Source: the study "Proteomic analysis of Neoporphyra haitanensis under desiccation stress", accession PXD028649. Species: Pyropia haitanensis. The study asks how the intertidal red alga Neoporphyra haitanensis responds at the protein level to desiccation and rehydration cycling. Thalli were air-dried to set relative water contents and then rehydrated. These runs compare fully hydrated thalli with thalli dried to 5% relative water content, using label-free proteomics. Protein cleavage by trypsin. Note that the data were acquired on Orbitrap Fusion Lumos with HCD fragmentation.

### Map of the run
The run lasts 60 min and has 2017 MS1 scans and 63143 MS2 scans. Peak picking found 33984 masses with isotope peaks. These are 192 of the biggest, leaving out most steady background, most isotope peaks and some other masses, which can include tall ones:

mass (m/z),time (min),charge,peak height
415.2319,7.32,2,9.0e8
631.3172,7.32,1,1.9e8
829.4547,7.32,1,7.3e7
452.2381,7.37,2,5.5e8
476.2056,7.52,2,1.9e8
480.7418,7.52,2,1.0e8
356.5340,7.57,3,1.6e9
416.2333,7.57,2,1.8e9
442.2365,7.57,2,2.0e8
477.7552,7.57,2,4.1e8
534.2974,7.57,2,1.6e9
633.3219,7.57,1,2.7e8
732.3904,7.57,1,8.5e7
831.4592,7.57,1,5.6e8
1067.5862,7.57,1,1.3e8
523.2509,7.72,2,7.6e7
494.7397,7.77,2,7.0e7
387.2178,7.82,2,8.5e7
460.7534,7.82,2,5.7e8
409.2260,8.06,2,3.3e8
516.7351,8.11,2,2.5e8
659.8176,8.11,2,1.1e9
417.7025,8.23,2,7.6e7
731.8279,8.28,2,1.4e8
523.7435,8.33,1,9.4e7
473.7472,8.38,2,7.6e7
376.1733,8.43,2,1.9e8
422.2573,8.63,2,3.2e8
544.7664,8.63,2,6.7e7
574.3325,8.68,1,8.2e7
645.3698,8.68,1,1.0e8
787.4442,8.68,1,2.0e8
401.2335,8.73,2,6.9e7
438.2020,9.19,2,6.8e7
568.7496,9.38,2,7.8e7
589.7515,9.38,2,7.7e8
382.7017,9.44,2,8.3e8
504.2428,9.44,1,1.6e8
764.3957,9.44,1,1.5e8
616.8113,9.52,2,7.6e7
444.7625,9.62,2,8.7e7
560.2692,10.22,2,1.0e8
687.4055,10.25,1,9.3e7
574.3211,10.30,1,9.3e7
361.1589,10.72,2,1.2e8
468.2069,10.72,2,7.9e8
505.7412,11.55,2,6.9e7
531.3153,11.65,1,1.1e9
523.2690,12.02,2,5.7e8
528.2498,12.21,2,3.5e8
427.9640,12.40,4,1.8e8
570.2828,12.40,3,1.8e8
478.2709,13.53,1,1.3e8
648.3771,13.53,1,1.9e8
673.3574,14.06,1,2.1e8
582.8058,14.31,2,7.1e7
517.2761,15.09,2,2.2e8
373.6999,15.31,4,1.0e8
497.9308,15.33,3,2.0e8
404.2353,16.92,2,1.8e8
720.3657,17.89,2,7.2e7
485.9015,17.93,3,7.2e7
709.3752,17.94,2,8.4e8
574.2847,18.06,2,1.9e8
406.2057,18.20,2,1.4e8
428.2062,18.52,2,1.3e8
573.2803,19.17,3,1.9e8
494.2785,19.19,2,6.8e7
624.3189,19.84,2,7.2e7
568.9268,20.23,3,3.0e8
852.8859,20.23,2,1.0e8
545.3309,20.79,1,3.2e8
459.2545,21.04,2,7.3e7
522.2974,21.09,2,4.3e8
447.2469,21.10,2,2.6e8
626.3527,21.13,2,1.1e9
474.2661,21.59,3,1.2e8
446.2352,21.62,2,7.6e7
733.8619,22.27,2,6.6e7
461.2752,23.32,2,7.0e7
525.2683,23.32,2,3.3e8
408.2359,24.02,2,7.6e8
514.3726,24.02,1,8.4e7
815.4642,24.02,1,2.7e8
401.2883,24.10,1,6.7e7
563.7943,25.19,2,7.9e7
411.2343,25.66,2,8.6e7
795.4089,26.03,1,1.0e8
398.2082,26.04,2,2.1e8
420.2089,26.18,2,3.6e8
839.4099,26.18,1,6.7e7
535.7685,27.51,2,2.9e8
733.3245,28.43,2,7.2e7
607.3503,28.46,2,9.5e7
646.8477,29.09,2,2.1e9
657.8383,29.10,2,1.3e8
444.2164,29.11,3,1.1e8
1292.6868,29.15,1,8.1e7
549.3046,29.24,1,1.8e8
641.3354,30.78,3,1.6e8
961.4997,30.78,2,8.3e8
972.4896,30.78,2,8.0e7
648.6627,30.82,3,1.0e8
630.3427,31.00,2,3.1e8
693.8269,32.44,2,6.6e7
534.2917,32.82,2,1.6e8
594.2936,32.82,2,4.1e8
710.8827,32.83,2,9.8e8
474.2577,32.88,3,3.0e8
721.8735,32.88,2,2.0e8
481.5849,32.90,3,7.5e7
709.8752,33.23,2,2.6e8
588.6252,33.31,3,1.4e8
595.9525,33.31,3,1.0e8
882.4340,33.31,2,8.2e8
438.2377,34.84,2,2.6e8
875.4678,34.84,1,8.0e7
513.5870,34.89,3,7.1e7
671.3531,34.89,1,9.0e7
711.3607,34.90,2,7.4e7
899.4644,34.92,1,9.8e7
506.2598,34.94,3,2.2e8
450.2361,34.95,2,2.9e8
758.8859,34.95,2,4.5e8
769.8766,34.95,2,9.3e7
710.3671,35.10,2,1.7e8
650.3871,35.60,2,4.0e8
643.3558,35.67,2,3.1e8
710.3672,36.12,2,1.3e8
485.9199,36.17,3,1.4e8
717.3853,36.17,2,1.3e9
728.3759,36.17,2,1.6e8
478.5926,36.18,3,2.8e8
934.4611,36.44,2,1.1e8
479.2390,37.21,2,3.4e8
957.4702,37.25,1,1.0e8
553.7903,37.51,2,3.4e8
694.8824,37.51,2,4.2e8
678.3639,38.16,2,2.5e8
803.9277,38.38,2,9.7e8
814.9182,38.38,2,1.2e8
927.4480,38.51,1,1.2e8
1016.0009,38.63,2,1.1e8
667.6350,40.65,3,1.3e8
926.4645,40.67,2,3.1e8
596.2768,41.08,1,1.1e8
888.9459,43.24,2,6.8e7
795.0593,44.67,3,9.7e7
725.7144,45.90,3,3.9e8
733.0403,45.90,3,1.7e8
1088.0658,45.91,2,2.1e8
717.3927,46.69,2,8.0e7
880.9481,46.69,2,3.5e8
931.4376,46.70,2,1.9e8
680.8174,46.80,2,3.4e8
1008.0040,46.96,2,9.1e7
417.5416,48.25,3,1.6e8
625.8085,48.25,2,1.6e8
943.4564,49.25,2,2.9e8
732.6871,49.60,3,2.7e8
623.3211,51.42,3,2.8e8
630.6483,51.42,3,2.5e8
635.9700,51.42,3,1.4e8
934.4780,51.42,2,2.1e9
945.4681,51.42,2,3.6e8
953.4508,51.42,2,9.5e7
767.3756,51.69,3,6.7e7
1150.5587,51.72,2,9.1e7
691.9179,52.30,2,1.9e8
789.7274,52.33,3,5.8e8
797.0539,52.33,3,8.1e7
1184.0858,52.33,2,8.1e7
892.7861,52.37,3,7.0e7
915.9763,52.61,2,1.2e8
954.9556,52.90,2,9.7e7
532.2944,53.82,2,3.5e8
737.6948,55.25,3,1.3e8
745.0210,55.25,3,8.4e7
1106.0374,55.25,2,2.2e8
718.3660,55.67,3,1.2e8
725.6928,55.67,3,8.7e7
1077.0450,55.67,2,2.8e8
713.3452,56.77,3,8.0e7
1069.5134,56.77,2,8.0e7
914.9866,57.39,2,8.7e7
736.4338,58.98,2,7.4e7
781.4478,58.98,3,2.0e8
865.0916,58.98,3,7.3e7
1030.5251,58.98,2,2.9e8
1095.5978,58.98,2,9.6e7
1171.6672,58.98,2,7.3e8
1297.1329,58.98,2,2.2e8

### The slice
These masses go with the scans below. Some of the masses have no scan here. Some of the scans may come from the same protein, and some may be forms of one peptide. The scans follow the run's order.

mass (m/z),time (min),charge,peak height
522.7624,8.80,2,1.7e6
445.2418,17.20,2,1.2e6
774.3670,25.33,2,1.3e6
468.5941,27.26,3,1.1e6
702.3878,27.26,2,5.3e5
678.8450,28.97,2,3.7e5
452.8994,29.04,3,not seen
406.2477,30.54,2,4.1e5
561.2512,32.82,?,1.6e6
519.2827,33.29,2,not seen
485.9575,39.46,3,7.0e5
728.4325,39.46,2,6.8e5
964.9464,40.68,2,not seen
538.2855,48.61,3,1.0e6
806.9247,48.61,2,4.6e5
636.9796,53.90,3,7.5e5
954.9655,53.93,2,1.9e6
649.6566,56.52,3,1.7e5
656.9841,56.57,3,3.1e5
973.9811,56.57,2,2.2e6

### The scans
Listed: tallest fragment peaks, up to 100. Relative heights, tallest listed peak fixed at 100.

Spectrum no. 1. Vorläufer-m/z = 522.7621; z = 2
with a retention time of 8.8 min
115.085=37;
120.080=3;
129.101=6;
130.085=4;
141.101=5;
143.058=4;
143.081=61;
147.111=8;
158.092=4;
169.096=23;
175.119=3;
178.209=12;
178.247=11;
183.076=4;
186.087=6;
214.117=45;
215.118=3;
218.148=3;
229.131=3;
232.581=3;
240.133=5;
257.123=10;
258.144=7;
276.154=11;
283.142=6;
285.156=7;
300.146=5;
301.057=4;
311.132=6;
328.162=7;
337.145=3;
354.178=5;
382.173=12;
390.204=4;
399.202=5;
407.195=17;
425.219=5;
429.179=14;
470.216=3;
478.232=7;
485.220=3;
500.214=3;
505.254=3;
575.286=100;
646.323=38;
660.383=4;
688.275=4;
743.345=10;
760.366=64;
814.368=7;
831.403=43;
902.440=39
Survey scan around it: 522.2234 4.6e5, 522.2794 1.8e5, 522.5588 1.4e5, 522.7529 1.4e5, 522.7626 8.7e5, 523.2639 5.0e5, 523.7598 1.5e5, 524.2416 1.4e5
First choice: AAAANAPAMEK [almost certain]
From: Uncharacterized protein (I4F81_006312, A0ACC3C1M2, Pyropia yezoensis)
Fragment matches:
| m/z | ion |
|---|---|
| 147.111 | y1 |
| 276.154 | y2 |
| 407.195 | y3 |
| 478.232 | y4 |
| 575.286 | y5 |
| 646.323 | y6 |
| 760.366 | y7 |
| 831.403 | y8 |
| 902.440 | y9 |
| 143.081 | b2 |
| 214.117 | b3 |
| 285.156 | b4 |
| 399.202 | b5 |
| 129.101 | y1-H2O |
| 130.085 | y1-NH3 |
| 258.144 | y2-H2O |
| 743.345 | y7-NH3 |
| 814.368 | y8-NH3 |
| 382.173 | b5-NH3 |
| 115.085 | a2 |
| 141.101 | int AP-CO |
| 158.092 | int AN-CO |
| 169.096 | int AP |
| 186.087 | int AN |
| 240.133 | int APA |
| 257.123 | int AAN |
| 283.142 | int NAP |
| 328.162 | int AAAN |
| 354.178 | int ANAP |
| 429.179 | int PAME |

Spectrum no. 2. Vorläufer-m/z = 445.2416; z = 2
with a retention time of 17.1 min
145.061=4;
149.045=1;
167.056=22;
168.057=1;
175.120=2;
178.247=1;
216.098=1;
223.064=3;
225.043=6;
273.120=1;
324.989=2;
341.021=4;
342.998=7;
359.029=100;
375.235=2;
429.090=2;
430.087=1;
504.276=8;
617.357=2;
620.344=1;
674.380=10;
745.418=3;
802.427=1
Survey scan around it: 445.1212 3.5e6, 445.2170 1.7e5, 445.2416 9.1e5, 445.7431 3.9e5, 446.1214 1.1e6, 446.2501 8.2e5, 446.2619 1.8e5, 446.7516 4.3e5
First choice: SGAGIESLR [almost certain]
From: Small ribosomal subunit protein uS3c (rps3, Q1XDI0, Pyropia yezoensis)
Fragment matches:
| m/z | ion |
|---|---|
| 175.120 | y1 |
| 375.235 | y3 |
| 504.276 | y4 |
| 617.357 | y5 |
| 674.380 | y6 |
| 745.418 | y7 |
| 802.427 | y8 |
| 145.061 | b2 |
| 216.098 | b3 |
| 273.120 | b4 |

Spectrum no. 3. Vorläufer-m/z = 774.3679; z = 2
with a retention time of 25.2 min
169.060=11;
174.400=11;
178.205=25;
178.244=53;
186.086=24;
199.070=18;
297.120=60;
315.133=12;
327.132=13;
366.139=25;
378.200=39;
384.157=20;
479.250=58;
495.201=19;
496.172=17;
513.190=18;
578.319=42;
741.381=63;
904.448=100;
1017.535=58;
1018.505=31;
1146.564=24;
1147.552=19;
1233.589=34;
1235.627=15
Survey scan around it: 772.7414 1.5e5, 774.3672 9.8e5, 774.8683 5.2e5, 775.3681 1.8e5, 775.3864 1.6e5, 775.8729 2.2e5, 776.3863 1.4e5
First choice: EGQSEIYYVTGSSK [almost certain]
From: Uncharacterized protein (I4F81_006312, A0ACC3C1M2, Pyropia yezoensis)
Fragment matches:
| m/z | ion |
|---|---|
| 378.200 | y4 |
| 479.250 | y5 |
| 578.319 | y6 |
| 741.381 | y7 |
| 904.448 | y8 |
| 1017.535 | y9 |
| 1146.564 | y10 |
| 1233.589 | y11 |
| 315.133 | b3 |
| 169.060 | b2-H2O |
| 297.120 | b3-H2O |
| 384.157 | b4-H2O |
| 513.190 | b5-H2O |

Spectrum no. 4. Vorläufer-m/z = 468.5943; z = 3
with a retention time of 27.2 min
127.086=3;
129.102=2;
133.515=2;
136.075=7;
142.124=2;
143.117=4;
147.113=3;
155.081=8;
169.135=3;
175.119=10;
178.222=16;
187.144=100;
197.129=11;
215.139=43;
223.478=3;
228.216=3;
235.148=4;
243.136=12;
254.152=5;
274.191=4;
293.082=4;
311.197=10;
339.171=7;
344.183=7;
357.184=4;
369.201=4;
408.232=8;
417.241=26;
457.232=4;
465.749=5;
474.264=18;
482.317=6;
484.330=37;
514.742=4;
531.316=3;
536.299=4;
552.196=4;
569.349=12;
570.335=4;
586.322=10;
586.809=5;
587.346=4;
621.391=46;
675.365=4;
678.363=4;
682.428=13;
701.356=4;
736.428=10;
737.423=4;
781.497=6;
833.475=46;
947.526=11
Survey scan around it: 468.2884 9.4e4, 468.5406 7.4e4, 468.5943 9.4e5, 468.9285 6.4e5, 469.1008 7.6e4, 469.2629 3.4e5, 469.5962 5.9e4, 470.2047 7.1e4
First choice: TLEINPDHPIVR [almost certain]
From: Uncharacterized protein (I4F81_006312, A0ACC3C1M2, Pyropia yezoensis)
Fragment matches:
| m/z | ion |
|---|---|
| 175.119 | y1 |
| 274.191 | y2 |
| 484.330 | y4 |
| 621.391 | y5 |
| 311.197 | y5²⁺ |
| 736.428 | y6 |
| 833.475 | y7 |
| 417.241 | y7²⁺ |
| 947.526 | y8 |
| 474.264 | y8²⁺ |
| 215.139 | b2 |
| 344.183 | b3 |
| 408.232 | y7-H2O²⁺ |
| 465.749 | y8-NH3²⁺ |
| 586.322 | y10-H2O²⁺ |
| 586.809 | y10-NH3²⁺ |
| 197.129 | b2-H2O |
| 187.144 | a2 |
| 243.136 | int LE |
| 339.171 | int EIN-H2O |
| 357.184 | int EIN |

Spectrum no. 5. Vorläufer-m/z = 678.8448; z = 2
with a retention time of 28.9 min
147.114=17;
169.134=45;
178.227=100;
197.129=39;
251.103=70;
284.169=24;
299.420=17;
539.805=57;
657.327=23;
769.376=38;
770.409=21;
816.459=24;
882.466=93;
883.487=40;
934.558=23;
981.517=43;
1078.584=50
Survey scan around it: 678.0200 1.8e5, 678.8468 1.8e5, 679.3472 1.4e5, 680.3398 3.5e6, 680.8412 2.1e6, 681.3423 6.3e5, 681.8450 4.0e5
First choice: DYPVLLQEDHK [highly likely]
From: Small ribosomal subunit protein uS3c (rps3, Q1XDI0, Pyropia yezoensis)
Fragment matches:
| m/z | ion |
|---|---|
| 147.114 | y1 |
| 284.169 | y2 |
| 769.376 | y6 |
| 882.466 | y7 |
| 981.517 | y8 |
| 1078.584 | y9 |
| 539.805 | y9²⁺ |
| 251.103 | a2 |
| 169.134 | int PV-CO |
| 197.129 | int PV |

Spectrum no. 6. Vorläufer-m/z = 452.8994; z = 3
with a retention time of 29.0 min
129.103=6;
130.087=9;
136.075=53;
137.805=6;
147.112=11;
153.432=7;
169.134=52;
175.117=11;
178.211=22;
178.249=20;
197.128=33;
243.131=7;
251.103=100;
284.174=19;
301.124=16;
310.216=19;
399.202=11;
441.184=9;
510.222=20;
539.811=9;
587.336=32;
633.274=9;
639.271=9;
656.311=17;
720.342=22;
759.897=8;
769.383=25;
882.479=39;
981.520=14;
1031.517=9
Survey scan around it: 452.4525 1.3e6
Same neutral mass as scan 5, in a different charge state and at about the same time. Recurring here: scan 5's y1, y2, y6, y7, y8 and y9²⁺.
First choice: DYPVLLQEDHK [almost certain]
From: Small ribosomal subunit protein uS3c (rps3, Q1XDI0, Pyropia yezoensis)
Fragment matches:
| m/z | ion |
|---|---|
| 147.112 | y1 |
| 284.174 | y2 |
| 399.202 | y3 |
| 656.311 | y5 |
| 769.383 | y6 |
| 882.479 | y7 |
| 981.520 | y8 |
| 539.811 | y9²⁺ |
| 129.103 | y1-H2O |
| 130.087 | y1-NH3 |
| 510.222 | y4-H2O |
| 639.271 | y5-NH3 |
| 251.103 | a2 |
| 169.134 | int PV-CO |
| 197.128 | int PV |
| 310.216 | int PVL |
| 136.075 | immonium Y |

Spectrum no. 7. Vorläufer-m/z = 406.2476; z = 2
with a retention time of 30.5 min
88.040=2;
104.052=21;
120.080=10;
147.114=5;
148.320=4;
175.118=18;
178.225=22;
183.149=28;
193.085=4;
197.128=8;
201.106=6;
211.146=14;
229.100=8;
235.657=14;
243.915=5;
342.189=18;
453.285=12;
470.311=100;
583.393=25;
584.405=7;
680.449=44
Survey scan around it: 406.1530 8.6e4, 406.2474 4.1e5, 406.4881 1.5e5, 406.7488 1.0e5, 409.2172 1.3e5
First choice: MPLPVVR [highly likely]
From: Uncharacterized protein (I4F81_012614, A0ACC3CIX0, Pyropia yezoensis)
Fragment matches:
| m/z | ion |
|---|---|
| 175.118 | y1 |
| 470.311 | y4 |
| 235.657 | y4²⁺ |
| 583.393 | y5 |
| 680.449 | y6 |
| 229.100 | b2 |
| 342.189 | b3 |
| 453.285 | y4-NH3 |
| 201.106 | a2 |
| 183.149 | int PL-CO |
| 197.128 | int PV |
| 211.146 | int PL |
| 104.052 | immonium M |

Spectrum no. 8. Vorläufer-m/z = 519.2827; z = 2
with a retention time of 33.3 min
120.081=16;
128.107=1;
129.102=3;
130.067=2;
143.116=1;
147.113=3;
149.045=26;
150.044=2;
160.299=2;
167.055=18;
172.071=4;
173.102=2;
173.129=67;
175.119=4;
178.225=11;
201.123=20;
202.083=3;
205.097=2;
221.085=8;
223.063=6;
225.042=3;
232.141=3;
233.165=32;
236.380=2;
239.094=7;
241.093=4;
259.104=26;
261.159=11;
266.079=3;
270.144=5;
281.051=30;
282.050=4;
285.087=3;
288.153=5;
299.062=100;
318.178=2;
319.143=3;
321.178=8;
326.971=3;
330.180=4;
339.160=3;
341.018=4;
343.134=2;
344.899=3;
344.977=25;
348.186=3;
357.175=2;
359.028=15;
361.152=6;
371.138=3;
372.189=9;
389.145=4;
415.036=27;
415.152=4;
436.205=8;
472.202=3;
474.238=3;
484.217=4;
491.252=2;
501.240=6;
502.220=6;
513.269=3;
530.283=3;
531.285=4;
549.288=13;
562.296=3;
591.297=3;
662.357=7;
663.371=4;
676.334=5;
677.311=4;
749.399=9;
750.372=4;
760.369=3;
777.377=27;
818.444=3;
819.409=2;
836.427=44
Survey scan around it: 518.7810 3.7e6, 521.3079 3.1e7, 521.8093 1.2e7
First choice: SLSSILDSSK isolated at M+1 [almost certain]
From: a variant or close relative of Small ribosomal subunit protein uS3c (rps3, Q1XDI0, Pyropia yezoensis)
Fragment matches:
| m/z | ion |
|---|---|
| 147.113 | y1 |
| 321.178 | y3 |
| 436.205 | y4 |
| 549.288 | y5 |
| 749.399 | y7 |
| 836.427 | y8 |
| 201.123 | b2 |
| 288.153 | b3 |
| 129.102 | y1-H2O |
| 531.285 | y5-H2O |
| 819.409 | y8-NH3 |
| 270.144 | b3-H2O |
| 357.175 | b4-H2O |
| 173.129 | a2 |

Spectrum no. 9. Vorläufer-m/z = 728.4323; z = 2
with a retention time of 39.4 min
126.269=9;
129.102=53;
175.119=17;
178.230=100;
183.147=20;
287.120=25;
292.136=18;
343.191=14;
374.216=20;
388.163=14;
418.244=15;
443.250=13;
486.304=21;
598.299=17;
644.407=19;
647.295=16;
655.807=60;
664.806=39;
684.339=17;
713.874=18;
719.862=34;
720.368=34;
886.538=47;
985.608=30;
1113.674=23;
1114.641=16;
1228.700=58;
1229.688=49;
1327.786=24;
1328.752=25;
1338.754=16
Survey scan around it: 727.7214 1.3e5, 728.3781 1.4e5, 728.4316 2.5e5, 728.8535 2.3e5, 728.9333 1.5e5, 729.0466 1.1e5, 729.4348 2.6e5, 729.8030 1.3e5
First choice: KVDQVEILIATAR [almost certain]
From: Small ribosomal subunit protein uS3c (rps3, Q1XDI0, Pyropia yezoensis)
Fragment matches:
| m/z | ion |
|---|---|
| 175.119 | y1 |
| 418.244 | y4 |
| 644.407 | y6 |
| 886.538 | y8 |
| 985.608 | y9 |
| 1113.674 | y10 |
| 1228.700 | y11 |
| 343.191 | b3 |

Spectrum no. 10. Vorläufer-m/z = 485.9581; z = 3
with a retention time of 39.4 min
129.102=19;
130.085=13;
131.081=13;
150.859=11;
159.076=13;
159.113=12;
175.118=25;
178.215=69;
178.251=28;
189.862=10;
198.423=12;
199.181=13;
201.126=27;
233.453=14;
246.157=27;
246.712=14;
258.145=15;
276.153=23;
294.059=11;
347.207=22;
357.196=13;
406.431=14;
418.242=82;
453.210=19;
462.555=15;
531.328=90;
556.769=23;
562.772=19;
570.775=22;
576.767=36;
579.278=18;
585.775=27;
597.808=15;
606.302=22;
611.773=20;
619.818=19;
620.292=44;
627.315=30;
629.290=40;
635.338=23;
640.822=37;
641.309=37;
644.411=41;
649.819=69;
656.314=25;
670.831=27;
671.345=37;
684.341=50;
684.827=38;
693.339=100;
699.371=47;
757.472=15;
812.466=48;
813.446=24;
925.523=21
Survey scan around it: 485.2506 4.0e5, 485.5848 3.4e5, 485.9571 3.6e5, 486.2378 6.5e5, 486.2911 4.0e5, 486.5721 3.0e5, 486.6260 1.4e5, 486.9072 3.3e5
Same neutral mass as scan 9, at another charge and at about the same time. Shared peaks include scan 9's y1, y4 and y6.
First choice: KVDQVEILIATAR [almost certain]
From: Small ribosomal subunit protein uS3c (rps3, Q1XDI0, Pyropia yezoensis)
Fragment matches:
| m/z | ion |
|---|---|
| 175.118 | y1 |
| 246.157 | y2 |
| 347.207 | y3 |
| 418.242 | y4 |
| 531.328 | y5 |
| 644.411 | y6 |
| 699.371 | b6 |
| 812.466 | b7 |
| 925.523 | b8 |

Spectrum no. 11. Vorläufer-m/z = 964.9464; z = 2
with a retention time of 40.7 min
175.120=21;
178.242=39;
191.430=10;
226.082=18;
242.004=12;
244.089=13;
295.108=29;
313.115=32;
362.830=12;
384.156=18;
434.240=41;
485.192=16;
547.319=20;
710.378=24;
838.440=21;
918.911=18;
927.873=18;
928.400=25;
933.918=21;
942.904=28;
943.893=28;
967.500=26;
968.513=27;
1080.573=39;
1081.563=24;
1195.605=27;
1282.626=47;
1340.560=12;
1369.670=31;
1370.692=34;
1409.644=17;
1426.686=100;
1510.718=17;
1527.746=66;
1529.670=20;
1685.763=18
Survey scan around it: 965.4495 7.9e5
First choice: ENSATGSSDLEQYLSTAR [almost certain]
From: Uncharacterized protein (I4F81_006312, A0ACC3C1M2, Pyropia yezoensis)
Fragment matches:
| m/z | ion |
|---|---|
| 175.120 | y1 |
| 434.240 | y4 |
| 547.319 | y5 |
| 710.378 | y6 |
| 838.440 | y7 |
| 967.500 | y8 |
| 1080.573 | y9 |
| 1195.605 | y10 |
| 1282.626 | y11 |
| 1369.670 | y12 |
| 1426.686 | y13 |
| 1527.746 | y14 |
| 244.089 | b2 |
| 1409.644 | y13-NH3 |
| 1510.718 | y14-NH3 |
| 226.082 | b2-H2O |
| 313.115 | b3-H2O |
| 384.156 | b4-H2O |
| 485.192 | b5-H2O |

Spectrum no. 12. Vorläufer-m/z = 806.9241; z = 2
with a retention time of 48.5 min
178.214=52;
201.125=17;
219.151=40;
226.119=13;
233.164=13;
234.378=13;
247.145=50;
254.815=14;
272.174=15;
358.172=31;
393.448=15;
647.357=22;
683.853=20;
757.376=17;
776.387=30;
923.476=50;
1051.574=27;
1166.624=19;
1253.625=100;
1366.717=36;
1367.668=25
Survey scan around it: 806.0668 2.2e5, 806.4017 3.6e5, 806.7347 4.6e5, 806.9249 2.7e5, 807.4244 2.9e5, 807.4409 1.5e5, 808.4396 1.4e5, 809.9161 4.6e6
First choice: VFISDKFEEFVPR [almost certain]
From: Uncharacterized protein (I4F81_006312, A0ACC3C1M2, Pyropia yezoensis)
Fragment matches:
| m/z | ion |
|---|---|
| 272.174 | y2 |
| 647.357 | y5 |
| 776.387 | y6 |
| 923.476 | y7 |
| 1051.574 | y8 |
| 1253.625 | y10 |
| 1366.717 | y11 |
| 683.853 | y11²⁺ |
| 757.376 | y12²⁺ |
| 247.145 | b2 |
| 219.151 | a2 |
| 201.125 | int IS |

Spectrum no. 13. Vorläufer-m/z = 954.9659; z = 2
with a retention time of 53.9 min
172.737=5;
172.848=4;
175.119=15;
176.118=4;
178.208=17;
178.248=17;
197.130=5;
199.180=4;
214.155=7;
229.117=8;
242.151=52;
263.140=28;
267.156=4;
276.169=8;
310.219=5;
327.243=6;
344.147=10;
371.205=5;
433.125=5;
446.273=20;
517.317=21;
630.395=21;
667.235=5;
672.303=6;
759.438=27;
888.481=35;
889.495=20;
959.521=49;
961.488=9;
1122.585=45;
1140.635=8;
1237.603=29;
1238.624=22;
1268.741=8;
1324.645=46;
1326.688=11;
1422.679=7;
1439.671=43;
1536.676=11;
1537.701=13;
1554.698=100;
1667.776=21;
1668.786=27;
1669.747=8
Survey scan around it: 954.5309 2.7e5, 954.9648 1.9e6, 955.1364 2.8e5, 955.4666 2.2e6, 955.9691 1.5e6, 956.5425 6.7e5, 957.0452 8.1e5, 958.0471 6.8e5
First choice: AGIIDDSDYAEELAGLTR [almost certain]
From: Uncharacterized protein (I4F81_006312, A0ACC3C1M2, Pyropia yezoensis)
Fragment matches:
| m/z | ion |
|---|---|
| 175.119 | y1 |
| 276.169 | y2 |
| 446.273 | y4 |
| 517.317 | y5 |
| 630.395 | y6 |
| 759.438 | y7 |
| 888.481 | y8 |
| 959.521 | y9 |
| 1122.585 | y10 |
| 1237.603 | y11 |
| 1324.645 | y12 |
| 1439.671 | y13 |
| 1554.698 | y14 |
| 1667.776 | y15 |
| 242.151 | b3 |
| 1536.676 | y14-H2O |
| 214.155 | a3 |
| 229.117 | int ID |
| 344.147 | int IDD |
| 433.125 | int DDSD |
| 1668.786 | y15 13C |

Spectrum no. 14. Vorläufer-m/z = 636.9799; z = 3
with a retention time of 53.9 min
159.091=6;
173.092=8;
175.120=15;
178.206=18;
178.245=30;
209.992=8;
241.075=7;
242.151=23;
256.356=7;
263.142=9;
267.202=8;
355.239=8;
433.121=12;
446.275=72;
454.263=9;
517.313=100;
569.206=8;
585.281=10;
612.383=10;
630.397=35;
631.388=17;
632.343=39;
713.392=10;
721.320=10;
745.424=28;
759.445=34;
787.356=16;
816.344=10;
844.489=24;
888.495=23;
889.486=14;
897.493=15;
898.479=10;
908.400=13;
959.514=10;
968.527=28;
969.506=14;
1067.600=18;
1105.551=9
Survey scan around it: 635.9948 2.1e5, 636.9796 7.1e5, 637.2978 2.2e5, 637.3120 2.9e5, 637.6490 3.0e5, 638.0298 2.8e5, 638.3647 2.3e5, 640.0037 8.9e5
Same neutral mass as scan 13, at another charge and at about the same time. Recurring here: scan 13's b3, y1, y4, y5, y6, y7, y8 and y9.
First choice: AGIIDDSDYAEELAGLTR [almost certain]
From: Uncharacterized protein (I4F81_006312, A0ACC3C1M2, Pyropia yezoensis)
Fragment matches:
| m/z | ion |
|---|---|
| 175.120 | y1 |
| 446.275 | y4 |
| 517.313 | y5 |
| 630.397 | y6 |
| 759.445 | y7 |
| 888.495 | y8 |
| 959.514 | y9 |
| 242.151 | b3 |
| 355.239 | b4 |
| 585.281 | b6 |
| 787.356 | b8 |
| 612.383 | y6-H2O |
| 1105.551 | y10-NH3 |
| 433.121 | int DDSD |
Another precursor seems to contribute: VYVDHVLAAVVLQETVR/3 at m/z 637.70, with b2 263.142, y5 632.343, y6 745.424, y7 844.489, b8 897.493, b9 968.527, b10 1067.600

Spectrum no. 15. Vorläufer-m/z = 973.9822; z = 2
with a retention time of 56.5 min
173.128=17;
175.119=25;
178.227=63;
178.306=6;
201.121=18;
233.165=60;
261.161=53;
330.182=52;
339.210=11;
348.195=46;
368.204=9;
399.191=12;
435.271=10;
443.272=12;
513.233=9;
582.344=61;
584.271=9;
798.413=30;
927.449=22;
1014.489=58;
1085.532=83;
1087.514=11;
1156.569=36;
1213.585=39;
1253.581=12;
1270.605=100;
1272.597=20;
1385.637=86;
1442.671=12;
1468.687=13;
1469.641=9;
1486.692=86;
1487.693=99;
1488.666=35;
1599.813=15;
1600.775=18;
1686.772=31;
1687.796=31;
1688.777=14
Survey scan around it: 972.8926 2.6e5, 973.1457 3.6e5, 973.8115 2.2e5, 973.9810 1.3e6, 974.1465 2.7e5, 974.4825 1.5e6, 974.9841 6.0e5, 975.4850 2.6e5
First choice: FLSLTDGGAASETDFFIR [almost certain]
From: Uncharacterized protein (I4F81_006312, A0ACC3C1M2, Pyropia yezoensis)
Fragment matches:
| m/z | ion |
|---|---|
| 175.119 | y1 |
| 435.271 | y3 |
| 582.344 | y4 |
| 798.413 | y6 |
| 927.449 | y7 |
| 1014.489 | y8 |
| 1085.532 | y9 |
| 1156.569 | y10 |
| 1213.585 | y11 |
| 1270.605 | y12 |
| 1385.637 | y13 |
| 1486.692 | y14 |
| 1686.772 | y16 |
| 261.161 | b2 |
| 348.195 | b3 |
| 1253.581 | y12-NH3 |
| 1468.687 | y14-H2O |
| 1469.641 | y14-NH3 |
| 330.182 | b3-H2O |
| 443.272 | b4-H2O |
| 233.165 | a2 |
| 1487.693 | y14 13C |

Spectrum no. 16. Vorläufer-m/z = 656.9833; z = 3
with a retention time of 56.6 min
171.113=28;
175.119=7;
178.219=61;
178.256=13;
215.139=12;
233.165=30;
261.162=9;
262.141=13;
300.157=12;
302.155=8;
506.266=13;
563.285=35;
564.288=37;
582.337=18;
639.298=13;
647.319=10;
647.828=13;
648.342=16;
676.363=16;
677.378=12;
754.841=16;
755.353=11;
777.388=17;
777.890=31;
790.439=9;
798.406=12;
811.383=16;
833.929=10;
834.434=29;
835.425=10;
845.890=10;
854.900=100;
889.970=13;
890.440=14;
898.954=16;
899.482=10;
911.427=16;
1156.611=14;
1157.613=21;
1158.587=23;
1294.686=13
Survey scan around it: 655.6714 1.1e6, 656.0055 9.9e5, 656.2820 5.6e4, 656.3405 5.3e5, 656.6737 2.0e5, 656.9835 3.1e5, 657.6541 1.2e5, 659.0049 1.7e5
First choice: FLSLTDGGAASETDFFIR plus a sodium ion in place of a proton (+21.982 Da), site not determined [about even]
From: Uncharacterized protein (I4F81_006312, A0ACC3C1M2, Pyropia yezoensis), if the peptide is right
Fragment matches:
| m/z | ion |
|---|---|
| 175.119 | y1 |
| 582.337 | y4 |
| 798.406 | y6 |
| 754.841 | y14²⁺ |
| 811.383 | y15²⁺ |
| 854.900 | y16²⁺ |
| 911.427 | y17²⁺ |
| 261.162 | b2 |
| 845.890 | y16-H2O²⁺ |
| 233.165 | a2 |

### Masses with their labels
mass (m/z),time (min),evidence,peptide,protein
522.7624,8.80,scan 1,AAAANAPAMEK,Uncharacterized protein (A0ACC3C1M2)
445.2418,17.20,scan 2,SGAGIESLR,rps3
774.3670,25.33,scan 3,EGQSEIYYVTGSSK,Uncharacterized protein (A0ACC3C1M2)
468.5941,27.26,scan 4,TLEINPDHPIVR,Uncharacterized protein (A0ACC3C1M2)
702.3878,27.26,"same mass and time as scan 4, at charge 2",TLEINPDHPIVR,Uncharacterized protein (A0ACC3C1M2)
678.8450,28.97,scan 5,DYPVLLQEDHK,rps3
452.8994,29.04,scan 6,DYPVLLQEDHK,rps3
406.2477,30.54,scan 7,MPLPVVR,Uncharacterized protein (A0ACC3CIX0)
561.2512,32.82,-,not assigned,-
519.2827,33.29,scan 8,SLSSILDSSK isolated at M+1,a variant or close relative of rps3
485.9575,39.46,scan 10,KVDQVEILIATAR,rps3
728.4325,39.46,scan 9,KVDQVEILIATAR,rps3
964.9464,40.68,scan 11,ENSATGSSDLEQYLSTAR,Uncharacterized protein (A0ACC3C1M2)
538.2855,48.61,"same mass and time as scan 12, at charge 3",VFISDKFEEFVPR,Uncharacterized protein (A0ACC3C1M2)
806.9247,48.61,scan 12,VFISDKFEEFVPR,Uncharacterized protein (A0ACC3C1M2)
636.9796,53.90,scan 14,AGIIDDSDYAEELAGLTR,Uncharacterized protein (A0ACC3C1M2)
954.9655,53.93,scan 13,AGIIDDSDYAEELAGLTR,Uncharacterized protein (A0ACC3C1M2)
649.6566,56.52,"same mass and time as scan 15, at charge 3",FLSLTDGGAASETDFFIR,Uncharacterized protein (A0ACC3C1M2)
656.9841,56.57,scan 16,FLSLTDGGAASETDFFIR with a sodium ion in place of a proton (+21.982 Da) (unlocalised) (only a guess),"Uncharacterized protein (A0ACC3C1M2), if the peptide is right"
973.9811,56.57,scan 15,FLSLTDGGAASETDFFIR,Uncharacterized protein (A0ACC3C1M2)

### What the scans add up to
- Scans 1, 3, 4, 11, 12, 13, 14 and 15: 7 peptides of Uncharacterized protein (I4F81_006312, A0ACC3C1M2, Pyropia yezoensis). These scans cover residues 124-141, 408-420, 489-506, 528-552 and 678-707 of its 2176 residues. Scan 16 may belong here too.
- Scans 2, 5, 6, 8, 9 and 10: 4 peptides of Small ribosomal subunit protein uS3c (rps3, Q1XDI0, Pyropia yezoensis) or of its close relatives.